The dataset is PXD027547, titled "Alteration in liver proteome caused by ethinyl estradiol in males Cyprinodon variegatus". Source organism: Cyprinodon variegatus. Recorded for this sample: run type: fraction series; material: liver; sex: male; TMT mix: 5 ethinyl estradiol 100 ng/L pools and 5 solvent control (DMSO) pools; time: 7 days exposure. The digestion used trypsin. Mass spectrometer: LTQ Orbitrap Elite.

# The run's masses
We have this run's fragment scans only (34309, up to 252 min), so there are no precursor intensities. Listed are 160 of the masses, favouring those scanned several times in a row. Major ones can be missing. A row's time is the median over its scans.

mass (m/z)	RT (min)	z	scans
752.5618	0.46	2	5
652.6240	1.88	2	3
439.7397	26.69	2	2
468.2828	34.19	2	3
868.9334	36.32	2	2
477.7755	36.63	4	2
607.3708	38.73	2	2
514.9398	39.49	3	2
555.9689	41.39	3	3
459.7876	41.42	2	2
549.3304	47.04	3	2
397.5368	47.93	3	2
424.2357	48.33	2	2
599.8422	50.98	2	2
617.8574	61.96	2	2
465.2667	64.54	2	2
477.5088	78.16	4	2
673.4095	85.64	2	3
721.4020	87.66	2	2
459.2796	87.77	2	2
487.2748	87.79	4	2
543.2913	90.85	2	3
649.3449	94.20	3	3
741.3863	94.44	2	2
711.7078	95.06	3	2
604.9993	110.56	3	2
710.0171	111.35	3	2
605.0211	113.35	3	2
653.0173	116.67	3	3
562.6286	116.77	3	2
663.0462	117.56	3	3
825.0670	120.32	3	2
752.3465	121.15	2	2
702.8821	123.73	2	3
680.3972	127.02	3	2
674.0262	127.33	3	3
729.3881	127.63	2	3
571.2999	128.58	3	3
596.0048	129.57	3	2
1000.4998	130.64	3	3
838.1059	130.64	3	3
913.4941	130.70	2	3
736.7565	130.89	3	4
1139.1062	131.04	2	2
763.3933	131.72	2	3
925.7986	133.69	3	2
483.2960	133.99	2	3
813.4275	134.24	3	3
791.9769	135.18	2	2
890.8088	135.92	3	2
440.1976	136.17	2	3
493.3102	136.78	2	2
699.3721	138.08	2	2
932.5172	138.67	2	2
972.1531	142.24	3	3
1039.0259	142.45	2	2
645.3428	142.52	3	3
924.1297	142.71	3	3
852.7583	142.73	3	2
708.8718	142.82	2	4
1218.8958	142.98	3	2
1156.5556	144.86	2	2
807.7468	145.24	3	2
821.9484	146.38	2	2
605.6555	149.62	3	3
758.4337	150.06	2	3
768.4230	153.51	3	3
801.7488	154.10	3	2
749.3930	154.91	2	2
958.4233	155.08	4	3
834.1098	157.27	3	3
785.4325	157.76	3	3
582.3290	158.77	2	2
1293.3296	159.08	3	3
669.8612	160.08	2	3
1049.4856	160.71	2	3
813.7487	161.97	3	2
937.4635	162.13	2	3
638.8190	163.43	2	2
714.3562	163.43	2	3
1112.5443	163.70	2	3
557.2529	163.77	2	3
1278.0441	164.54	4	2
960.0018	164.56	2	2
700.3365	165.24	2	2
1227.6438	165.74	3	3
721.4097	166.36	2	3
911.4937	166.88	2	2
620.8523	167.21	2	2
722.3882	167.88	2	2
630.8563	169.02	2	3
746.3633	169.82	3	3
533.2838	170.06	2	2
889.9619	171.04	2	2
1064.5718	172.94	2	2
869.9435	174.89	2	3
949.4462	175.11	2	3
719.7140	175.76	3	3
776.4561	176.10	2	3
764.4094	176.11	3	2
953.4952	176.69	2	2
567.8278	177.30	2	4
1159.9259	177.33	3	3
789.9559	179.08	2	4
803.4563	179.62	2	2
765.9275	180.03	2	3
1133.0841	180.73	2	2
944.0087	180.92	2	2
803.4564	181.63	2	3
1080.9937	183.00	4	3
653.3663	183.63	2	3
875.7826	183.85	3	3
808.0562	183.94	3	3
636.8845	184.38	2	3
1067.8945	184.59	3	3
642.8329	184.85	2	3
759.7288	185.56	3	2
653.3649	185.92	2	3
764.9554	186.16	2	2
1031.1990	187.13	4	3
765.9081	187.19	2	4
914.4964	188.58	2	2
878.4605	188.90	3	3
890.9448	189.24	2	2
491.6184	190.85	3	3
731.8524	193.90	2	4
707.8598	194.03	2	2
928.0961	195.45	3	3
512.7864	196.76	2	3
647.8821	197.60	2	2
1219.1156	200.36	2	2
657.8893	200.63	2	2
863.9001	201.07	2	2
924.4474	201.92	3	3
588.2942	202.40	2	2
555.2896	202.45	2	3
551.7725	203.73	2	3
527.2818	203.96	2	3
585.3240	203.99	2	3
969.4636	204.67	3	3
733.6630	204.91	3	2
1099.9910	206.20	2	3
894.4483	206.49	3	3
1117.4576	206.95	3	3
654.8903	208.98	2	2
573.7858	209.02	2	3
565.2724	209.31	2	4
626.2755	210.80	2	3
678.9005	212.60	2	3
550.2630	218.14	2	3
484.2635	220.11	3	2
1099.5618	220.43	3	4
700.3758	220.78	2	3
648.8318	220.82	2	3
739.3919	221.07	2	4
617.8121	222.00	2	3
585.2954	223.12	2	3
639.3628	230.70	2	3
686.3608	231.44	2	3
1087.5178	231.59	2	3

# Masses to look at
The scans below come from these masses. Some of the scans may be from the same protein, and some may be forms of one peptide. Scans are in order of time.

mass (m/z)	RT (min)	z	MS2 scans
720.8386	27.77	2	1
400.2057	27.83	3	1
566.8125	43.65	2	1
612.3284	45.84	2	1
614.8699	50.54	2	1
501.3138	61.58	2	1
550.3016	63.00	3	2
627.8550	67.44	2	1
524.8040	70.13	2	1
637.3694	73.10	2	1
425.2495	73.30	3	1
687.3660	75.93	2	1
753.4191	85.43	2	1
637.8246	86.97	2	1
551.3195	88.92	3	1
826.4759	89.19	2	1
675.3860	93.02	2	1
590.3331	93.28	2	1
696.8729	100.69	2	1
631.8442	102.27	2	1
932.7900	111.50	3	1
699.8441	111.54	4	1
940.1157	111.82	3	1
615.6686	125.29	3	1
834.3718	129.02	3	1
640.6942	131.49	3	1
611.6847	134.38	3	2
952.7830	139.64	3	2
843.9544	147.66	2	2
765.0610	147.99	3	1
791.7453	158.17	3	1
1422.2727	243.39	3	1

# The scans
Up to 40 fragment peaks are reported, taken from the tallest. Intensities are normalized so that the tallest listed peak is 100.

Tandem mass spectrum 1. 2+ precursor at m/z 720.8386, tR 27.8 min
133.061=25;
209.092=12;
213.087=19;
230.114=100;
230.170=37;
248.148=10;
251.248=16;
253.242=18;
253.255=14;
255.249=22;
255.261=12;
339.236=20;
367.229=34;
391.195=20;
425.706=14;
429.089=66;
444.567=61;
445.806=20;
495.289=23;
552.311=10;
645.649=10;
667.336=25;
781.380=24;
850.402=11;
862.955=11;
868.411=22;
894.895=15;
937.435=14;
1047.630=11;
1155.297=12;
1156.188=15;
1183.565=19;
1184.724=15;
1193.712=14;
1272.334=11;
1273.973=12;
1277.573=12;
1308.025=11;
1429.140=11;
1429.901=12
Putative peptide: (tmt)-HQGDGGSSQQPN
Assignment confidence: 0.99
Alternative assignments: n/a
Peaks accounted for: 133.061: y_1, 213.087: y_2-NH3, 230.114: y_2, 230.170: whole tag, 339.236: a_1, 367.229: b_1, 391.195: b_6++, 425.706: b_7-H2O++, 495.289: b_2, 552.311: b_3, 667.336: b_4, 781.380: b_6, 850.402: b_7-H2O, 868.411: b_7, 937.435: b_8-H2O

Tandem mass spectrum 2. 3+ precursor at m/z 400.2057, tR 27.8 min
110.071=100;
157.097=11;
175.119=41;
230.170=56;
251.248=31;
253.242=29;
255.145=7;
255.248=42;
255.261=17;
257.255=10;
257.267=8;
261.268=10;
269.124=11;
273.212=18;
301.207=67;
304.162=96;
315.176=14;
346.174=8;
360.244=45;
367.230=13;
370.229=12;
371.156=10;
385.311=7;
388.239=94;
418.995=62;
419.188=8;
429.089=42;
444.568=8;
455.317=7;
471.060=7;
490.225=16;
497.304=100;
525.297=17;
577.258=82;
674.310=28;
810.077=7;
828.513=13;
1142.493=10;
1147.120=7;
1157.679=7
Putative peptide: (tmt)-ASHPSADER
Assignment confidence: 0.99
Alternative assignments: n/a
Peaks accounted for: 110.071: immonium H, 175.119: y_1, 230.170: whole tag, 273.212: a_1, 301.207: b_1, 304.162: y_2, 360.244: a_2, 370.229: b_2-H2O, 371.156: internal PSAD, 388.239: b_2, 419.188: y_3, 490.225: y_4, 497.304: a_3, 525.297: b_3, 577.258: y_5, 674.310: y_6

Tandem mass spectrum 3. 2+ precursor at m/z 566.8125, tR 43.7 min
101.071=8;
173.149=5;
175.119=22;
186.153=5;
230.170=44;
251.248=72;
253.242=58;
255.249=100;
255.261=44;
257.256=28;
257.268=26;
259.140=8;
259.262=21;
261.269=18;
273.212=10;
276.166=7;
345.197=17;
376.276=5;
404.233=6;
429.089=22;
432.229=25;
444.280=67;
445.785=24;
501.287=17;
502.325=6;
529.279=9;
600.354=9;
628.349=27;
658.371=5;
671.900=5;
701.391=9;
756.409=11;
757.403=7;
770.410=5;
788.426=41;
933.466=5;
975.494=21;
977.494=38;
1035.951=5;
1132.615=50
Putative peptide: (tmt)-DSPVQTTR
Assignment confidence: 0.99
Alternative assignments: n/a
Peaks accounted for: 101.071: immonium Q, 175.119: y_1, 230.170: whole tag, 259.140: y_2-NH3, 276.166: y_2, 345.197: b_1, 404.233: a_2, 432.229: b_2, 501.287: a_3, 529.279: b_3, 600.354: a_4, 628.349: b_4, 701.391: y_6, 756.409: b_5, 770.410: y_7-H2O, 788.426: y_7, 1132.615: p

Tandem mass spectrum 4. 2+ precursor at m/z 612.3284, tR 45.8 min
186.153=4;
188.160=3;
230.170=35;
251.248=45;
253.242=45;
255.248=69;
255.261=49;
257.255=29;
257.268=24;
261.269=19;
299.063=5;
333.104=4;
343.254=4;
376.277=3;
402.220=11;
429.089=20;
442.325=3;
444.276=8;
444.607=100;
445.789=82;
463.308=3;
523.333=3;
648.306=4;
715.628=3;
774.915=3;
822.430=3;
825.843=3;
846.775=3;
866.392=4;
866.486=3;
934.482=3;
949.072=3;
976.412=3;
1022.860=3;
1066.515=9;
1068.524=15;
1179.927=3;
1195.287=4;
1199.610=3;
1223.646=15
Putative peptide: (tmt)-GDMNNSK(tmt)
Assignment confidence: 0.30
Alternative assignments: something else (prob. 0.70)
Peaks accounted for: 230.170: whole tag, 376.277: y_1, 402.220: b_2, 463.308: y_2, 822.430: y_5, 1223.646: p

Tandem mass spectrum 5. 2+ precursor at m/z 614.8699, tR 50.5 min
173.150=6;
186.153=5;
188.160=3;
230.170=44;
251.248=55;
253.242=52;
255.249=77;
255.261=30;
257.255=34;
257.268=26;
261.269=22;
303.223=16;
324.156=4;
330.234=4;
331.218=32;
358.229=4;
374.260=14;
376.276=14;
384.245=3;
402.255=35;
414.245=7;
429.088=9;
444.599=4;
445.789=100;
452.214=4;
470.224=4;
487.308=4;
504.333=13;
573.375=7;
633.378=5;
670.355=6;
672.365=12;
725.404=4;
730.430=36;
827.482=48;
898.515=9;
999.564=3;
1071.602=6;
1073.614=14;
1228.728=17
Putative peptide: (tmt)-TAPPEQK(tmt)
Assignment confidence: 0.99
Alternative assignments: n/a
Peaks accounted for: 230.170: whole tag, 303.223: a_1, 324.156: internal PPE, 331.218: b_1, 374.260: a_2, 376.276: y_1, 384.245: b_2-H2O, 402.255: b_2, 414.245: y_5++, 452.214: internal PPEQ, 487.308: y_2-NH3, 504.333: y_2, 633.378: y_3, 725.404: b_5, 730.430: y_4, 827.482: y_5, 898.515: y_6, 1228.728: p

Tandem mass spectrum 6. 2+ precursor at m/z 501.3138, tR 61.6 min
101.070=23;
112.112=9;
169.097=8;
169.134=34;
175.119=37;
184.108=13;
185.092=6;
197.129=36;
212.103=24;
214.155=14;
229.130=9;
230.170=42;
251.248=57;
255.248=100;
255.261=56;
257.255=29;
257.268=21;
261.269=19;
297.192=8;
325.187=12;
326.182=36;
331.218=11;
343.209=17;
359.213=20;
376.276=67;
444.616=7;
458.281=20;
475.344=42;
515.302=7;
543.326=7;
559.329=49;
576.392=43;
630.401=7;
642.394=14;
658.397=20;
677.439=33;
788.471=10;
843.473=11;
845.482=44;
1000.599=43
Putative peptide: no peptide assigned

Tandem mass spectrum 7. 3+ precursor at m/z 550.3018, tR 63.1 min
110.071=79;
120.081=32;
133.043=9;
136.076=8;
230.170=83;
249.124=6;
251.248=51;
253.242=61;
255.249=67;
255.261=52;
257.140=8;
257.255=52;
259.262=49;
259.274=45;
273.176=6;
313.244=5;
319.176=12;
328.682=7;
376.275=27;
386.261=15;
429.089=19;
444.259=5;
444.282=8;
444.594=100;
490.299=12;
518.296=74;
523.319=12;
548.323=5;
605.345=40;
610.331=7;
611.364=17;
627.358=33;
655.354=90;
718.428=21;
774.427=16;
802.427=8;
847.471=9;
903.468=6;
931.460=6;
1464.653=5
Putative peptide: C(cam)K(tmt)HFELGGDK(tmt)
Assignment confidence: 0.99
Alternative assignments: n/a
Peaks accounted for: 110.071: immonium H, 120.081: immonium F, 133.043: a_1, 230.170: whole tag, 319.176: b_3-H2O++, 376.275: y_1, 490.299: a_2, 518.296: b_2, 548.323: y_3, 605.345: y_4, 627.358: a_3, 655.354: b_3, 718.428: y_5, 774.427: a_4, 802.427: b_4, 847.471: y_6, 903.468: a_5, 931.460: b_5

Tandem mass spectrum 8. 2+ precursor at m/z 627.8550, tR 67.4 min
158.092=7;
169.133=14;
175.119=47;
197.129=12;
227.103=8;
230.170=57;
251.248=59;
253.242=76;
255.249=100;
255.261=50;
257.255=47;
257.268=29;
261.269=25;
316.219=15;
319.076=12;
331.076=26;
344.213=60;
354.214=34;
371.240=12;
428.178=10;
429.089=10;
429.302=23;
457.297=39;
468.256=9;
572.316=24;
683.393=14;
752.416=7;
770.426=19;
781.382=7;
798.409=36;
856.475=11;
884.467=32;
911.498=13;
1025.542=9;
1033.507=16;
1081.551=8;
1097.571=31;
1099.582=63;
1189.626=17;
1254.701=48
Putative peptide: (tmt)-NLPESNPVR
Assignment confidence: 0.99
Alternative assignments: n/a
Peaks accounted for: 158.092: y_1-NH3, 175.119: y_1, 230.170: whole tag, 316.219: a_1, 344.213: b_1, 354.214: y_3-NH3, 371.240: y_3, 428.178: internal PESN, 429.302: a_2, 457.297: b_2, 468.256: y_4-NH3, 572.316: y_5, 683.393: b_4, 752.416: b_5-H2O, 770.426: b_5, 781.382: y_7-NH3, 798.409: y_7, 856.475: a_6, 884.467: b_6, 911.498: y_8, 1254.701: p

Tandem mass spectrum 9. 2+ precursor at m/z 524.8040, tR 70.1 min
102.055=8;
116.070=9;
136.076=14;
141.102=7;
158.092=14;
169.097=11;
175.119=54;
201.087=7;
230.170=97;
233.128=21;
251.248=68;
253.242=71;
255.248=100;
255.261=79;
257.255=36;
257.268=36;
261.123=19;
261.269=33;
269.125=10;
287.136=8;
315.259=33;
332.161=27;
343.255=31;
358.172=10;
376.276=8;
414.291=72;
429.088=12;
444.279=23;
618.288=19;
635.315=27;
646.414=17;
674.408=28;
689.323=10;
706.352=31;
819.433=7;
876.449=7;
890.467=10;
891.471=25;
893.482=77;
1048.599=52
Putative peptide: (tmt)-IAPYAER
Assignment confidence: 0.98
Alternative assignments: n/a
Peaks accounted for: 102.055: immonium E, 136.076: immonium Y, 158.092: y_1-NH3, 175.119: y_1, 230.170: whole tag, 261.123: y_4-NH3++, 287.136: y_2-NH3, 315.259: a_1, 332.161: internal APY, 343.255: b_1, 358.172: y_3-NH3, 414.291: b_2, 618.288: y_5-NH3, 635.315: y_5, 646.414: a_4, 674.408: b_4, 689.323: y_6-NH3, 706.352: y_6, 1048.599: p

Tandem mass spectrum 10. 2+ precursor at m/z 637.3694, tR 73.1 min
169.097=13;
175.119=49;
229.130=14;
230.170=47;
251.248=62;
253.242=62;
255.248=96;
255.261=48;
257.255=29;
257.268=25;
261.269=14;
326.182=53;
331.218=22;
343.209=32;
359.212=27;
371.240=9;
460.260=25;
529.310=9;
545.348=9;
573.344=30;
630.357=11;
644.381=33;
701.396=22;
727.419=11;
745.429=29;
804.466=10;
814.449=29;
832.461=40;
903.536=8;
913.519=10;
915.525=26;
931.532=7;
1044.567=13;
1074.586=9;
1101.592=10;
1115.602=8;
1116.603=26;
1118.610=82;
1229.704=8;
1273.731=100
Putative peptide: (tmt)-ETLATSVPAR
Assignment confidence: 0.99
Alternative assignments: n/a
Peaks accounted for: 169.097: internal PA, 175.119: y_1, 229.130: y_2-NH3, 230.170: whole tag, 326.182: y_3-NH3, 331.218: a_1, 343.209: y_3, 359.212: b_1, 460.260: b_2, 529.310: y_5, 545.348: a_3, 573.344: b_3, 630.357: y_6, 644.381: b_4, 701.396: y_7, 727.419: b_5-H2O, 745.429: b_5, 804.466: a_6, 814.449: b_6-H2O, 832.461: b_6, 903.536: a_7, 913.519: b_7-H2O, 915.525: y_9, 931.532: b_7, 1273.731: p

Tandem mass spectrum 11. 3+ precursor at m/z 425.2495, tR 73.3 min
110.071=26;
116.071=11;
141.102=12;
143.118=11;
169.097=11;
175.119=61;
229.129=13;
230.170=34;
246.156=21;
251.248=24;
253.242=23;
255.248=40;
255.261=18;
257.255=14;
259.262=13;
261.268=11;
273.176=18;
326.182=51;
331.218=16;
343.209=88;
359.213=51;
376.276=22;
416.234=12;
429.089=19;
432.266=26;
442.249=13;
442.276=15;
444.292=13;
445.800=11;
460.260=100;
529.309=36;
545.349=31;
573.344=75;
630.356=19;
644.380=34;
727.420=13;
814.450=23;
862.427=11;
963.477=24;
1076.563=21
The same neutral mass as scan 10, at another charge and at about the same time. Shared peaks include scan 10's b_1, b_2, b_3, b_4, y_1, y_3, y_5 and y_6.
Putative peptide: (tmt)-ETLATSVPAR
Assignment confidence: 0.99
Alternative assignments: n/a
Peaks accounted for: 141.102: internal PA-CO, 169.097: internal PA, 175.119: y_1, 229.129: y_2-NH3, 230.170: whole tag, 246.156: y_2, 326.182: y_3-NH3, 331.218: a_1, 343.209: y_3, 359.213: b_1, 432.266: a_2, 442.249: b_2-H2O, 442.276: y_4, 460.260: b_2, 529.309: y_5, 545.349: a_3, 573.344: b_3, 630.356: y_6, 644.380: b_4, 727.420: b_5-H2O, 814.450: b_6-H2O

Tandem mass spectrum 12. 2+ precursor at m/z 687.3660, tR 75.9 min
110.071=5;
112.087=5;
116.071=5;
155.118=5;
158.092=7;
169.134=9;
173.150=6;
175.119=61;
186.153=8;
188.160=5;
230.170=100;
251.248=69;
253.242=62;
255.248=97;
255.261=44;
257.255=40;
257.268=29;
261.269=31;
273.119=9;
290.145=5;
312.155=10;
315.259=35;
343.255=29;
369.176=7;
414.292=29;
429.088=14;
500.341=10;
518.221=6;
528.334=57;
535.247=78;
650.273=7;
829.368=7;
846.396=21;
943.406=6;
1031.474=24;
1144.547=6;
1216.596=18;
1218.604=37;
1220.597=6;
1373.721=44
Putative peptide: (tmt)-IANPVDGSTDR
Assignment confidence: 0.99
Alternative assignments: n/a
Peaks accounted for: 112.087: immonium R-NH3, 158.092: y_1-NH3, 175.119: y_1, 230.170: whole tag, 273.119: y_2-NH3, 290.145: y_2, 312.155: internal PVD, 315.259: a_1, 343.255: b_1, 369.176: internal PVDG, 414.292: b_2, 500.341: a_3, 518.221: y_5-NH3, 528.334: b_3, 535.247: y_5, 650.273: y_6, 829.368: y_8-NH3, 846.396: y_8, 943.406: y_9-NH3, 1031.474: y_10, 1373.721: p

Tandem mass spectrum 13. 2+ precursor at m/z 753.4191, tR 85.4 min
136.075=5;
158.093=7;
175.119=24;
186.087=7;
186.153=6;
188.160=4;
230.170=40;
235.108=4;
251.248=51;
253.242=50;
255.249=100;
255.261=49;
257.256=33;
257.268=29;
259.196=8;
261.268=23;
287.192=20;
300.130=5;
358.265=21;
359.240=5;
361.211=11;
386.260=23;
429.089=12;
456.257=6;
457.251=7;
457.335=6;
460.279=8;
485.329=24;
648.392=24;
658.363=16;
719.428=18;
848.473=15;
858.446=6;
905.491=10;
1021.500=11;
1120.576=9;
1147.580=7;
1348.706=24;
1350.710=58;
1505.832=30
Putative peptide: (tmt)-GVVYAEGQNLAR
Assignment confidence: 0.99
Alternative assignments: n/a
Peaks accounted for: 136.075: immonium Y, 158.093: y_1-NH3, 175.119: y_1, 230.170: whole tag, 259.196: a_1, 287.192: b_1, 300.130: internal GQN, 358.265: a_2, 359.240: y_3, 386.260: b_2, 456.257: y_4-NH3, 457.335: a_3, 485.329: b_3, 648.392: b_4, 658.363: y_6, 719.428: b_5, 848.473: b_6, 858.446: y_8, 905.491: b_7, 1021.500: y_9, 1120.576: y_10, 1505.832: p

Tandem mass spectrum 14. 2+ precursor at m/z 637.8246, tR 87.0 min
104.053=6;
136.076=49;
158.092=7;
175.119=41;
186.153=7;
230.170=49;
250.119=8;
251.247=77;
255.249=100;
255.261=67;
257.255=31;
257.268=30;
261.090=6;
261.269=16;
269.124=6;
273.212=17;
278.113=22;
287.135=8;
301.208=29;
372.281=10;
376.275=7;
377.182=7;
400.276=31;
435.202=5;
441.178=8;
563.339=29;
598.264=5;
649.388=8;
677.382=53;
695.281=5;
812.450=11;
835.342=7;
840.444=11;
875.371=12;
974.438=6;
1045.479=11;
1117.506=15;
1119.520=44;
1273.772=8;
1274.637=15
Putative peptide: (tmt)-AVYNYMER
Assignment confidence: 0.99
Alternative assignments: n/a
Peaks accounted for: 104.053: immonium M, 136.076: immonium Y, 158.092: y_1-NH3, 175.119: y_1, 230.170: whole tag, 273.212: a_1, 287.135: y_2-NH3, 301.208: b_1, 372.281: a_2, 377.182: internal VYN, 400.276: b_2, 435.202: y_3, 441.178: internal YNY, 563.339: b_3, 598.264: y_4, 649.388: a_4, 677.382: b_4, 695.281: y_5-NH3, 812.450: a_5, 840.444: b_5, 875.371: y_6, 974.438: y_7, 1274.637: p

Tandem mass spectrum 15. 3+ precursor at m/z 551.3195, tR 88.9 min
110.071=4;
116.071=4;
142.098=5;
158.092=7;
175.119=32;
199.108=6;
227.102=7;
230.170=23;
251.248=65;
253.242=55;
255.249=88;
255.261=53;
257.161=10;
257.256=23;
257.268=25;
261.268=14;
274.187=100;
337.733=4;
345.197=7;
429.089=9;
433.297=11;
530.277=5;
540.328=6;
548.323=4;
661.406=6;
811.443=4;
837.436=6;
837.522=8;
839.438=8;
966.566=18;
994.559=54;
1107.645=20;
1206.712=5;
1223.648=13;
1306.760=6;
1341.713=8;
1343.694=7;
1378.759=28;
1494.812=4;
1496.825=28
Putative peptide: (tmt)-DK(tmt)YEIVGDVR
Assignment confidence: 0.99
Alternative assignments: n/a
Peaks accounted for: 158.092: y_1-NH3, 175.119: y_1, 230.170: whole tag, 257.161: y_2-NH3, 274.187: y_2, 345.197: b_1, 837.522: a_3, 966.566: a_4, 994.559: b_4, 1107.645: b_5, 1206.712: b_6, 1378.759: b_8

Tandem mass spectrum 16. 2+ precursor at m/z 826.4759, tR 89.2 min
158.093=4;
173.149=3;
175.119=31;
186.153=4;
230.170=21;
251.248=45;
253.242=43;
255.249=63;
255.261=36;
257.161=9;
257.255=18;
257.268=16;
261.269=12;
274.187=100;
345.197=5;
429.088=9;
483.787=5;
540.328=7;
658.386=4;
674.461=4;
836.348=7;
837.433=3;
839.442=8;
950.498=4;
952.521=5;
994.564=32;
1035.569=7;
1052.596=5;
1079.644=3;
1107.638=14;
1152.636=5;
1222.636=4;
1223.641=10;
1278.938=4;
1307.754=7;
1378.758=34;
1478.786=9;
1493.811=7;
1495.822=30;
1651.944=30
Same neutral mass as scan 15, in a different charge state and at about the same time. The peaks in common include that scan's b_1, b_4, b_5, b_8, y_1 and y_2.
Putative peptide: (tmt)-DK(tmt)YEIVGDVR
Assignment confidence: 0.99
Alternative assignments: n/a
Peaks accounted for: 158.093: y_1-NH3, 175.119: y_1, 230.170: whole tag, 257.161: y_2-NH3, 274.187: y_2, 345.197: b_1, 658.386: y_6, 674.461: a_2, 950.498: y_8, 994.564: b_4, 1079.644: a_5, 1107.638: b_5, 1307.754: y_9, 1378.758: b_8, 1651.944: p

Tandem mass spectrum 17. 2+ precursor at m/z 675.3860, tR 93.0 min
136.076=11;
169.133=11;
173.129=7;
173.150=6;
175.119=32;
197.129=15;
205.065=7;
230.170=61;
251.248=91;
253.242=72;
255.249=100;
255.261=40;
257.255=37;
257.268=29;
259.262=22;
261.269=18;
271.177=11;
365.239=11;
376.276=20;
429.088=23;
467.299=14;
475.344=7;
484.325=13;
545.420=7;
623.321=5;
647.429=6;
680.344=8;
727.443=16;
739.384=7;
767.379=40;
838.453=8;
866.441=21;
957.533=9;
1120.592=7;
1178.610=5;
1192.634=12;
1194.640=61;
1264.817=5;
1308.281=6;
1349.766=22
Putative peptide: (tmt)-YTEGSVPVIR
Assignment confidence: 0.99
Alternative assignments: n/a
Peaks accounted for: 136.076: immonium Y, 175.119: y_1, 230.170: whole tag, 271.177: y_2-NH3, 365.239: a_1, 467.299: y_4-NH3, 484.325: y_4, 623.321: b_3, 680.344: b_4, 727.443: y_7, 739.384: a_5, 767.379: b_5, 838.453: a_6, 866.441: b_6, 957.533: y_9, 1349.766: p

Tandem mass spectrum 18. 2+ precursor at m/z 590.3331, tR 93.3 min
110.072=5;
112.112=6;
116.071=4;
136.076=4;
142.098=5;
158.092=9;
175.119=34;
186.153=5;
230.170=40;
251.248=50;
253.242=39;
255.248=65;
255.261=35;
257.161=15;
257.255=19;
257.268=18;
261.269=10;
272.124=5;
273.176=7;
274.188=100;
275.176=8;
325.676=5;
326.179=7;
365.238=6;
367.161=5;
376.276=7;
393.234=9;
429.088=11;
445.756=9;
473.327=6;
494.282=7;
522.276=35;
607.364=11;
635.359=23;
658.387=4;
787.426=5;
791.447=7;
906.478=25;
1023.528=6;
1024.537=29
Relative to scan 15, this peptide measures about 472.29 Da lighter. Recurring here: that scan's y_1 and y_2. Shifted by that mass: scan 15's b_4 to 522.276 (b_2 here), b_5 to 635.359 (b_3 here), b_8 to 906.478 (b_6 here).
Putative peptide: (tmt)-YEIVGDVR
Assignment confidence: 0.99
Alternative assignments: n/a
Peaks accounted for: 136.076: immonium Y, 158.092: y_1-NH3, 175.119: y_1, 230.170: whole tag, 257.161: y_2-NH3, 272.124: internal VGD, 274.188: y_2, 365.238: a_1, 393.234: b_1, 494.282: a_2, 522.276: b_2, 607.364: a_3, 635.359: b_3, 658.387: y_6, 787.426: y_7, 791.447: b_5, 906.478: b_6

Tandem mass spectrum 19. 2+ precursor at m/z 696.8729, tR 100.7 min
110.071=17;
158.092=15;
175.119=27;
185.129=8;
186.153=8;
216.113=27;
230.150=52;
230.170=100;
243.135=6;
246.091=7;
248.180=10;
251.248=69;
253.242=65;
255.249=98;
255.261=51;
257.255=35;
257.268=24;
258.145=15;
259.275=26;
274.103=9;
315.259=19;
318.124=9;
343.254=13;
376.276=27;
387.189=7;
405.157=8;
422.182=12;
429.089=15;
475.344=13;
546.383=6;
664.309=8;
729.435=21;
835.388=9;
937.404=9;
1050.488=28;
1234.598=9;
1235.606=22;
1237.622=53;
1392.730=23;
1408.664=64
Putative peptide: (tmt)-ILSGELESC(cam)R
Assignment confidence: 0.99
Alternative assignments: n/a
Peaks accounted for: 158.092: y_1-NH3, 175.119: y_1, 230.170: whole tag, 315.259: a_1, 318.124: y_2-NH3, 343.254: b_1, 405.157: y_3-NH3, 422.182: y_3, 664.309: y_5, 729.435: b_5, 937.404: y_8, 1050.488: y_9, 1392.730: p

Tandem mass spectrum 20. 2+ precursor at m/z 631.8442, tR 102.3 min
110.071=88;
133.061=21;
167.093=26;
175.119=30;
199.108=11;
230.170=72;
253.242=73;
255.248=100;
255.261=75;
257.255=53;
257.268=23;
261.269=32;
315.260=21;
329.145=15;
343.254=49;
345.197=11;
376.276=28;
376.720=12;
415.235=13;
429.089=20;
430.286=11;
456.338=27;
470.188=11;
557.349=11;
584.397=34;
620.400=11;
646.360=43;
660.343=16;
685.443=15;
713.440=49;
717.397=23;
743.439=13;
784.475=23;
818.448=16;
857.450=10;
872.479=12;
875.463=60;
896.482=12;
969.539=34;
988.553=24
Putative peptide: (tmt)-LSSEATGLAAN
Assignment confidence: 0.99
Alternative assignments: n/a
Peaks accounted for: 133.061: y_1, 230.170: whole tag, 315.260: a_1, 343.254: b_1, 430.286: b_2, 646.360: b_4, 717.397: b_5, 818.448: b_6, 857.450: b_7-H2O, 875.463: b_7, 988.553: b_8

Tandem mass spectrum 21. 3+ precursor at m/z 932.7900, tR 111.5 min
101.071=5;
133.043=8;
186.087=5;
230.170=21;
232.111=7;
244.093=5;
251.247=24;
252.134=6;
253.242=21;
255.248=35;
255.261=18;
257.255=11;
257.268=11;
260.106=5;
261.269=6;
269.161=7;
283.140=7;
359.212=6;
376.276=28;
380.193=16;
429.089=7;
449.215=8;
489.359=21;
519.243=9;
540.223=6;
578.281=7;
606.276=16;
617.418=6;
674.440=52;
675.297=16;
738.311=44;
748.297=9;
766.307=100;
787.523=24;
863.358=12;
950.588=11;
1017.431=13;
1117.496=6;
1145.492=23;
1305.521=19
Putative peptide: (tmt)-EC(cam)SC(cam)PPGQC(cam)VANEQYIGQLK(tmt)
Assignment confidence: 0.99
Alternative assignments: n/a
Peaks accounted for: 101.071: immonium Q, 133.043: immonium C(cam), 186.087: internal GQ, 230.170: whole tag, 232.111: internal C(cam)V-CO, 244.093: internal NE, 252.134: internal PPG, 260.106: internal C(cam)V, 283.140: internal PGQ, 359.212: b_1, 376.276: y_1, 380.193: internal PPGQ, 489.359: y_2, 519.243: b_2, 540.223: internal PPGQC(cam), 578.281: a_3, 606.276: b_3, 617.418: y_3, 674.440: y_4, 738.311: a_4, 748.297: b_4-H2O, 766.307: b_4, 787.523: y_5, 863.358: b_5, 950.588: y_6, 1017.431: b_7, 1117.496: a_8, 1145.492: b_8, 1305.521: b_9

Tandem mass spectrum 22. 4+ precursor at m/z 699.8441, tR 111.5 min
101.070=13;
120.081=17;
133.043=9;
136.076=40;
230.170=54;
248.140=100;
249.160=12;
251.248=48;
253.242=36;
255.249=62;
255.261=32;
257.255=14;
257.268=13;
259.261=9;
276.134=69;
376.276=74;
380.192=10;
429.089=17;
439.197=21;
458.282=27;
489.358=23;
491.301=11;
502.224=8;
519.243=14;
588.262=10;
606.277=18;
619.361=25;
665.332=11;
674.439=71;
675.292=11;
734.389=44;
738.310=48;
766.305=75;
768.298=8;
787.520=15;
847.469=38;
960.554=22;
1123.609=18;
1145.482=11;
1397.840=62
Same neutral mass as scan 21, in a different charge state and at about the same time. The peaks in common include that scan's b_2, b_3, b_4, b_8, y_1, y_2, y_4 and y_5.
Putative peptide: (tmt)-EC(cam)SC(cam)PPGQC(cam)VANEQYIGQLK(tmt)
Assignment confidence: 0.90
Alternative assignments: n/a
Peaks accounted for: 101.070: immonium Q, 133.043: immonium C(cam), 136.076: immonium Y, 230.170: whole tag, 376.276: y_1, 380.192: internal PPGQ, 489.358: y_2, 519.243: b_2, 588.262: b_3-H2O, 606.277: b_3, 674.439: y_4, 738.310: a_4, 766.305: b_4, 787.520: y_5, 1145.482: b_8

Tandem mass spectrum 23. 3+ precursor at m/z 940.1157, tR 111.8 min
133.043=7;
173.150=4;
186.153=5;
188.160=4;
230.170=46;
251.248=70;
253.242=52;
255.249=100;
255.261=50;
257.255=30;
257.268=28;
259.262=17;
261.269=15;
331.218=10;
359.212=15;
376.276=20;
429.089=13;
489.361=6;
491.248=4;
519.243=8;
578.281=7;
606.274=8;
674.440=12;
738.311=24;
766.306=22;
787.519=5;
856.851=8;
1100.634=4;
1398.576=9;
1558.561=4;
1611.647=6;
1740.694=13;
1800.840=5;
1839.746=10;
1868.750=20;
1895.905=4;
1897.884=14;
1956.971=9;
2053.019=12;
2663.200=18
Compared with scan 21, this peptide measures about 21.98 Da heavier. The peaks in common include that scan's b_1, b_2, b_3, b_4, y_1, y_2, y_4 and y_5.
Putative peptide: (tmt)-EC(cam)SC(cam)PPGQC(cam)VANEQYIGQLK(tmt) plus a sodium ion in place of a proton (+21.982 Da), site not determined
Assignment confidence: 0.90
Alternative assignments: n/a
Peaks accounted for: 133.043: immonium C(cam), 230.170: whole tag, 331.218: a_1, 359.212: b_1, 376.276: y_1, 489.361: y_2, 491.248: a_2, 519.243: b_2, 578.281: a_3, 606.274: b_3, 674.440: y_4, 738.311: a_4, 766.306: b_4, 787.519: y_5, 1740.694: b_13, 1868.750: b_14, 2053.019: y_16

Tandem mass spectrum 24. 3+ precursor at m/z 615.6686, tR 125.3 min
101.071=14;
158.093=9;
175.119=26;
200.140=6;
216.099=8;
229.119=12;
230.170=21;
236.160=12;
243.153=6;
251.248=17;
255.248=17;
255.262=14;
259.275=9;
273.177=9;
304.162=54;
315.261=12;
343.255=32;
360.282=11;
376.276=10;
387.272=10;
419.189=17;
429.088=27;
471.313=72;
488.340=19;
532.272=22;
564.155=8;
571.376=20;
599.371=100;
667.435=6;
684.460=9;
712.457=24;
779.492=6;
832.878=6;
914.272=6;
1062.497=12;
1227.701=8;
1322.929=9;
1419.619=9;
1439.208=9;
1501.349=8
Putative peptide: (tmt)-IQQLASDTNIIDER
Assignment confidence: 0.99
Alternative assignments: n/a
Peaks accounted for: 101.071: immonium Q, 158.093: y_1-NH3, 175.119: y_1, 216.099: internal TN, 229.119: internal ID, 230.170: whole tag, 304.162: y_2, 315.261: a_1, 343.255: b_1, 419.189: y_3, 471.313: b_2, 532.272: y_4, 571.376: a_3, 599.371: b_3, 684.460: a_4, 712.457: b_4, 1062.497: y_9

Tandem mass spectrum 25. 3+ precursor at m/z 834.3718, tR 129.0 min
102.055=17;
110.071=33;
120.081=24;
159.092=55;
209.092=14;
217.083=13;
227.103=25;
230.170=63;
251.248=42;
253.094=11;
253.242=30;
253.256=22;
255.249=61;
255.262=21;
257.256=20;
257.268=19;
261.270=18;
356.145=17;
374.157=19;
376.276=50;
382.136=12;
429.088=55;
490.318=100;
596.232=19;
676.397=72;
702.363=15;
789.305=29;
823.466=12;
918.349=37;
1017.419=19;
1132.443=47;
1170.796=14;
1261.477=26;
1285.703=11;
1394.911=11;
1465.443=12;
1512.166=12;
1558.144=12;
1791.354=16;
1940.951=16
Putative peptide: (ac)-TTEYHDEVDEESNSFWNK(tmt)
Assignment confidence: 0.99
Alternative assignments: n/a
Peaks accounted for: 102.055: immonium E, 110.071: immonium H, 120.081: immonium F, 159.092: immonium W, 217.083: internal ES, 227.103: b_2-H2O, 230.170: whole tag, 253.094: internal HD, 356.145: b_3-H2O, 374.157: b_3, 376.276: y_1, 382.136: internal HDE, 490.318: y_2, 676.397: y_3, 789.305: b_6, 823.466: y_4, 918.349: b_7, 1017.419: b_8, 1132.443: b_9, 1261.477: b_10

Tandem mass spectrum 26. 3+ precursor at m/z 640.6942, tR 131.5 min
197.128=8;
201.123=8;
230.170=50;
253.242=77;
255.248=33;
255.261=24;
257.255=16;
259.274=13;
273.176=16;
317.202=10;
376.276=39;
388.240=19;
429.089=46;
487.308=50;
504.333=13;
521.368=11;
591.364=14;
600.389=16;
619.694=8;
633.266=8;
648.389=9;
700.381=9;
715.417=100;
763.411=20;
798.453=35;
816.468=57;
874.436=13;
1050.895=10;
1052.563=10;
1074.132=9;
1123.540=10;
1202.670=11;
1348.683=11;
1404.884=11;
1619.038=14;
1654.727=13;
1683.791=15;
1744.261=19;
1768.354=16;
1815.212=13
Putative peptide: (tmt)-SAVLDTIVEDGSQK(tmt)
Assignment confidence: 0.99
Alternative assignments: n/a
Peaks accounted for: 230.170: whole tag, 317.202: b_1, 376.276: y_1, 388.240: b_2, 487.308: b_3, 504.333: y_2, 591.364: y_3, 600.389: b_4, 648.389: y_4, 715.417: b_5, 763.411: y_5, 798.453: b_6-H2O, 816.468: b_6

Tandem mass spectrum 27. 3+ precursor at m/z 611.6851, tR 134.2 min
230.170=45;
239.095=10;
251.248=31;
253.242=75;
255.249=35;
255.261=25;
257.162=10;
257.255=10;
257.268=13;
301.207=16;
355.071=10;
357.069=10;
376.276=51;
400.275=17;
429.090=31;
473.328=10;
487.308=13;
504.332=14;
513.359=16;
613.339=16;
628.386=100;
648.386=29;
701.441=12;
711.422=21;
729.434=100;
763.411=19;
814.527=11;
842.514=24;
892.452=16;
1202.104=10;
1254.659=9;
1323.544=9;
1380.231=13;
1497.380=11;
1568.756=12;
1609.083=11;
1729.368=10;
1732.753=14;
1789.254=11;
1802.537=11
Compared with scan 26, the neutral mass is about 87.03 Da lighter. Recurring here: that scan's y_1, y_2, y_4 and y_5. Moved by the same mass: scan 26's b_2 to 301.207 (b_1 here), b_3 to 400.275 (b_2 here), b_4 to 513.359 (b_3 here), b_5 to 628.386 (b_4 here), b_6 to 729.434 (b_5 here).
Putative peptide: (tmt)-AVLDTIVEDGSQK(tmt)
Assignment confidence: 0.99
Alternative assignments: n/a
Peaks accounted for: 230.170: whole tag, 301.207: b_1, 376.276: y_1, 400.275: b_2, 487.308: y_2-NH3, 504.332: y_2, 513.359: b_3, 628.386: b_4, 648.386: y_4, 701.441: a_5, 711.422: b_5-H2O, 729.434: b_5, 763.411: y_5, 814.527: a_6, 842.514: b_6, 892.452: y_6

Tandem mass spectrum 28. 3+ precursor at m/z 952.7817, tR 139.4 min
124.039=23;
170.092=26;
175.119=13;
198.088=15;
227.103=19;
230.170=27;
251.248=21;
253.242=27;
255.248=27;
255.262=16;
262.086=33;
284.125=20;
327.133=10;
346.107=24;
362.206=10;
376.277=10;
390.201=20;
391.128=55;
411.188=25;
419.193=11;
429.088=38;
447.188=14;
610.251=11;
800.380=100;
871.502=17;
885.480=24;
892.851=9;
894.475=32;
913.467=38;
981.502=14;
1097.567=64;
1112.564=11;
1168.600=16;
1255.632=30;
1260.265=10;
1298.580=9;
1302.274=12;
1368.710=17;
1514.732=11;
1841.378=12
Putative peptide: (tmt)-C(cam)PPTDIPEMPSC(cam)NFSPEEYK(tmt)
Assignment confidence: 0.90
Alternative assignments: n/a
Peaks accounted for: 230.170: whole tag, 362.206: a_1, 376.277: y_1, 390.201: b_1, 411.188: internal PPTD, 800.380: b_5, 894.475: y_5, 913.467: b_6, 981.502: y_6

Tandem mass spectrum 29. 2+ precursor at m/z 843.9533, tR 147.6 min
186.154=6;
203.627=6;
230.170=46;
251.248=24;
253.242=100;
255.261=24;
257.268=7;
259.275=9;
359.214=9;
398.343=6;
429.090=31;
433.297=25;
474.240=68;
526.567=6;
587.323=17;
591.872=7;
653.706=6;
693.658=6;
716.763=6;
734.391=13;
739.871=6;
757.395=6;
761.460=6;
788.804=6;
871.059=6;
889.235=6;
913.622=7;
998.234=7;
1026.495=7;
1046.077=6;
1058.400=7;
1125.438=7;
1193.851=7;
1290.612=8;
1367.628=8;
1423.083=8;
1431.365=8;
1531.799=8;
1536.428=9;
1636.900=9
Putative peptide: (tmt)-EDIFYEIDGK(tmt)
Assignment confidence: 0.99
Alternative assignments: n/a
Peaks accounted for: 230.170: whole tag, 359.214: b_1, 433.297: y_2, 474.240: b_2, 587.323: b_3, 734.391: b_4, 1026.495: b_6

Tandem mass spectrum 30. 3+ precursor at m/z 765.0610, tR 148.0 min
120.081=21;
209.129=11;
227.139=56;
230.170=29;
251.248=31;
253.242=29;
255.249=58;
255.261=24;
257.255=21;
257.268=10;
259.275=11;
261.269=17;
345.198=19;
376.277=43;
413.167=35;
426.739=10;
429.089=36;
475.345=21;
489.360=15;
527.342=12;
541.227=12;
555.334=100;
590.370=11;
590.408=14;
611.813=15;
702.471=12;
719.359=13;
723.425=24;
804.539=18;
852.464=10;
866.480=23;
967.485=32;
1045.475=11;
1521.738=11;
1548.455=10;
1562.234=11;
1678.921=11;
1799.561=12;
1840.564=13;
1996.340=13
Putative peptide: (tmt)-DPLPAEDM(ox)AEIFEDVK(tmt)
Assignment confidence: 0.99
Alternative assignments: n/a
Peaks accounted for: 120.081: immonium F, 230.170: whole tag, 345.198: b_1, 376.277: y_1, 413.167: internal PAED, 475.345: y_2, 527.342: a_3, 555.334: b_3, 590.370: y_3, 723.425: b_5, 852.464: b_6, 866.480: y_5, 967.485: b_7

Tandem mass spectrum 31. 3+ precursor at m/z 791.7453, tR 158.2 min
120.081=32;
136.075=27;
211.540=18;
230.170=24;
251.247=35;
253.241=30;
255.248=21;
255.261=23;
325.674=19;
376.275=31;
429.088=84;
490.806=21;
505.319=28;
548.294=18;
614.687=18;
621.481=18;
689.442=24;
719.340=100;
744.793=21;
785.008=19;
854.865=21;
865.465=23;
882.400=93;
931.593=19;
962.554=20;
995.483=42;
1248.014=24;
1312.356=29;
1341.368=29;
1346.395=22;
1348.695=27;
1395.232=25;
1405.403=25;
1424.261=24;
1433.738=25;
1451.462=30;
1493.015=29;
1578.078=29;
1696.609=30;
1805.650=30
Putative peptide: (tmt)-ASESDYIFELDNAALEK(tmt)
Assignment confidence: 0.90
Alternative assignments: n/a
Peaks accounted for: 120.081: immonium F, 136.075: immonium Y, 230.170: whole tag, 376.275: y_1, 505.319: y_2, 689.442: y_4, 719.340: b_5, 882.400: b_6, 995.483: b_7

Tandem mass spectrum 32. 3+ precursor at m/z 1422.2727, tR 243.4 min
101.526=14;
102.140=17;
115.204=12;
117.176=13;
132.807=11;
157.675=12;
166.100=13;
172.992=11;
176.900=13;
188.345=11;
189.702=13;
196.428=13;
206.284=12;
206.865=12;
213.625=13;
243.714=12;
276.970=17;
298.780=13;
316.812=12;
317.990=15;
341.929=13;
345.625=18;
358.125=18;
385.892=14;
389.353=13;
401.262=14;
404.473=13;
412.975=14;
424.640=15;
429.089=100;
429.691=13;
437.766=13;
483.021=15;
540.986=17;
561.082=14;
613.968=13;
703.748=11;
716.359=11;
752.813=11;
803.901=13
Putative peptide: unassigned

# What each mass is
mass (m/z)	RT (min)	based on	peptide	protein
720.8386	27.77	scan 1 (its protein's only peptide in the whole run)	(tmt)-HQGDGGSSQQPN	Spermatogenesis associated serine rich 2 (A0A3Q2CS62) (rests on one peptide)
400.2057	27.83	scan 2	(tmt)-ASHPSADER	Mannosyl-oligosaccharide glucosidase (A0A3Q2GA17)
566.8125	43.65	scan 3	(tmt)-DSPVQTTR	Alanine--glyoxylate aminotransferase 2, mitochondrial (A0A3Q2D6X2)
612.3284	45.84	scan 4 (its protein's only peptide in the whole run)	(tmt)-GDMNNSK(tmt) (only a guess)	Cleavage stimulation factor subunit 3 (A0A3Q2EEV3), if the peptide is right (rests on one peptide)
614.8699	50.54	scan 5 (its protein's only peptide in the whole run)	(tmt)-TAPPEQK(tmt)	Stress response protein NST1-like (A0A3Q2E4M7) (rests on one peptide)
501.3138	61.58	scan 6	unknown	-
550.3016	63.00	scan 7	C(cam)K(tmt)HFELGGDK(tmt)	60S ribosomal protein L36a (A0A3Q2DRK3)
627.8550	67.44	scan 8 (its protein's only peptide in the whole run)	(tmt)-NLPESNPVR	Ubiquinol-cytochrome-c reductase complex assembly factor 3 (A0A3Q2DGX2) (rests on one peptide)
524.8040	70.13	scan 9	(tmt)-IAPYAER	Cytosol aminopeptidase (A0A3Q2CQQ2)
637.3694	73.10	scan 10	(tmt)-ETLATSVPAR	Alanine--glyoxylate aminotransferase 2, mitochondrial (A0A3Q2D6X2)
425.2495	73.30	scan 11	(tmt)-ETLATSVPAR	Alanine--glyoxylate aminotransferase 2, mitochondrial (A0A3Q2D6X2)
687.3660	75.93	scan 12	(tmt)-IANPVDGSTDR	Poly(rC) binding protein 2 (A0A3Q2CRI1)
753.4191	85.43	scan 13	(tmt)-GVVYAEGQNLAR	Cytosol aminopeptidase (A0A3Q2CQQ2)
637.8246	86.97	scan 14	(tmt)-AVYNYMER	Alanine--glyoxylate aminotransferase 2, mitochondrial (A0A3Q2D6X2)
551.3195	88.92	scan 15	(tmt)-DK(tmt)YEIVGDVR	Alanine--glyoxylate aminotransferase 2, mitochondrial (A0A3Q2D6X2)
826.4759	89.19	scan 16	(tmt)-DK(tmt)YEIVGDVR	Alanine--glyoxylate aminotransferase 2, mitochondrial (A0A3Q2D6X2)
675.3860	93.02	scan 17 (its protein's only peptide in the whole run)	(tmt)-YTEGSVPVIR	Ethylmalonyl-CoA decarboxylase (A0A3Q2DG91) (rests on one peptide)
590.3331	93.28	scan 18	(tmt)-YEIVGDVR	Alanine--glyoxylate aminotransferase 2, mitochondrial (A0A3Q2D6X2)
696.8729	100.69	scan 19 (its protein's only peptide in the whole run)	(tmt)-ILSGELESC(cam)R	SUMO-activating enzyme subunit 2 (A0A3Q2E553) (rests on one peptide)
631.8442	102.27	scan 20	(tmt)-LSSEATGLAAN	Poly(rC) binding protein 2 (A0A3Q2CRI1)
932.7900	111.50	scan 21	(tmt)-EC(cam)SC(cam)PPGQC(cam)VANEQYIGQLK(tmt)	Alanine--glyoxylate aminotransferase 2, mitochondrial (A0A3Q2D6X2)
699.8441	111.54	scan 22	(tmt)-EC(cam)SC(cam)PPGQC(cam)VANEQYIGQLK(tmt)	Alanine--glyoxylate aminotransferase 2, mitochondrial (A0A3Q2D6X2)
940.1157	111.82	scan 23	(tmt)-EC(cam)SC(cam)PPGQC(cam)VANEQYIGQLK(tmt) and a sodium ion in place of a proton (+21.982 Da), position not fixed by the fragments	Alanine--glyoxylate aminotransferase 2, mitochondrial (A0A3Q2D6X2)
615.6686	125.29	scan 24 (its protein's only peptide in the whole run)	(tmt)-IQQLASDTNIIDER	Phosphoacetylglucosamine mutase (A0A3Q2CJQ5) (rests on one peptide)
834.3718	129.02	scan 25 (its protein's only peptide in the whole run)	(ac)-TTEYHDEVDEESNSFWNK(tmt)	C-type lectin domain family 10 member A-like (A0A3Q2CYV5) (rests on one peptide)
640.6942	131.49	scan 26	(tmt)-SAVLDTIVEDGSQK(tmt)	Alanine--glyoxylate aminotransferase 2, mitochondrial (A0A3Q2D6X2)
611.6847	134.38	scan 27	(tmt)-AVLDTIVEDGSQK(tmt)	Alanine--glyoxylate aminotransferase 2, mitochondrial (A0A3Q2D6X2)
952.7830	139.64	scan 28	(tmt)-C(cam)PPTDIPEMPSC(cam)NFSPEEYK(tmt)	Alanine--glyoxylate aminotransferase 2, mitochondrial (A0A3Q2D6X2)
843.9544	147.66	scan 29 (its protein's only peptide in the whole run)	(tmt)-EDIFYEIDGK(tmt)	Ependymin-1-like (A0A3Q2G5J9) (rests on one peptide)
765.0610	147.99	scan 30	(tmt)-DPLPAEDM(ox)AEIFEDVK(tmt)	Alanine--glyoxylate aminotransferase 2, mitochondrial (A0A3Q2D6X2)
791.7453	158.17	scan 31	(tmt)-ASESDYIFELDNAALEK(tmt)	Atlastin GTPase 2 (A0A3Q2EGF1)
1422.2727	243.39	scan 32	unknown	-

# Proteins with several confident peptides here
- Scans 3, 10, 11, 14, 15, 16, 18, 21, 22, 23, 26, 27, 28 and 30: 10 peptides of Alanine--glyoxylate aminotransferase 2, mitochondrial (A0A3Q2D6X2). These scans cover residues 44-63, 249-286, 397-410, 428-437, 455-470 and 509-516 of its 517 residues.
- Scans 9 and 13: 2 peptides of Cytosol aminopeptidase (A0A3Q2CQQ2). These scans cover residues 186-197 and 220-226 of its 516 residues.
- Scans 12 and 20: 2 peptides of Poly(rC) binding protein 2 (A0A3Q2CRI1). These scans cover residues 275-285 and 307-317 of its 317 residues.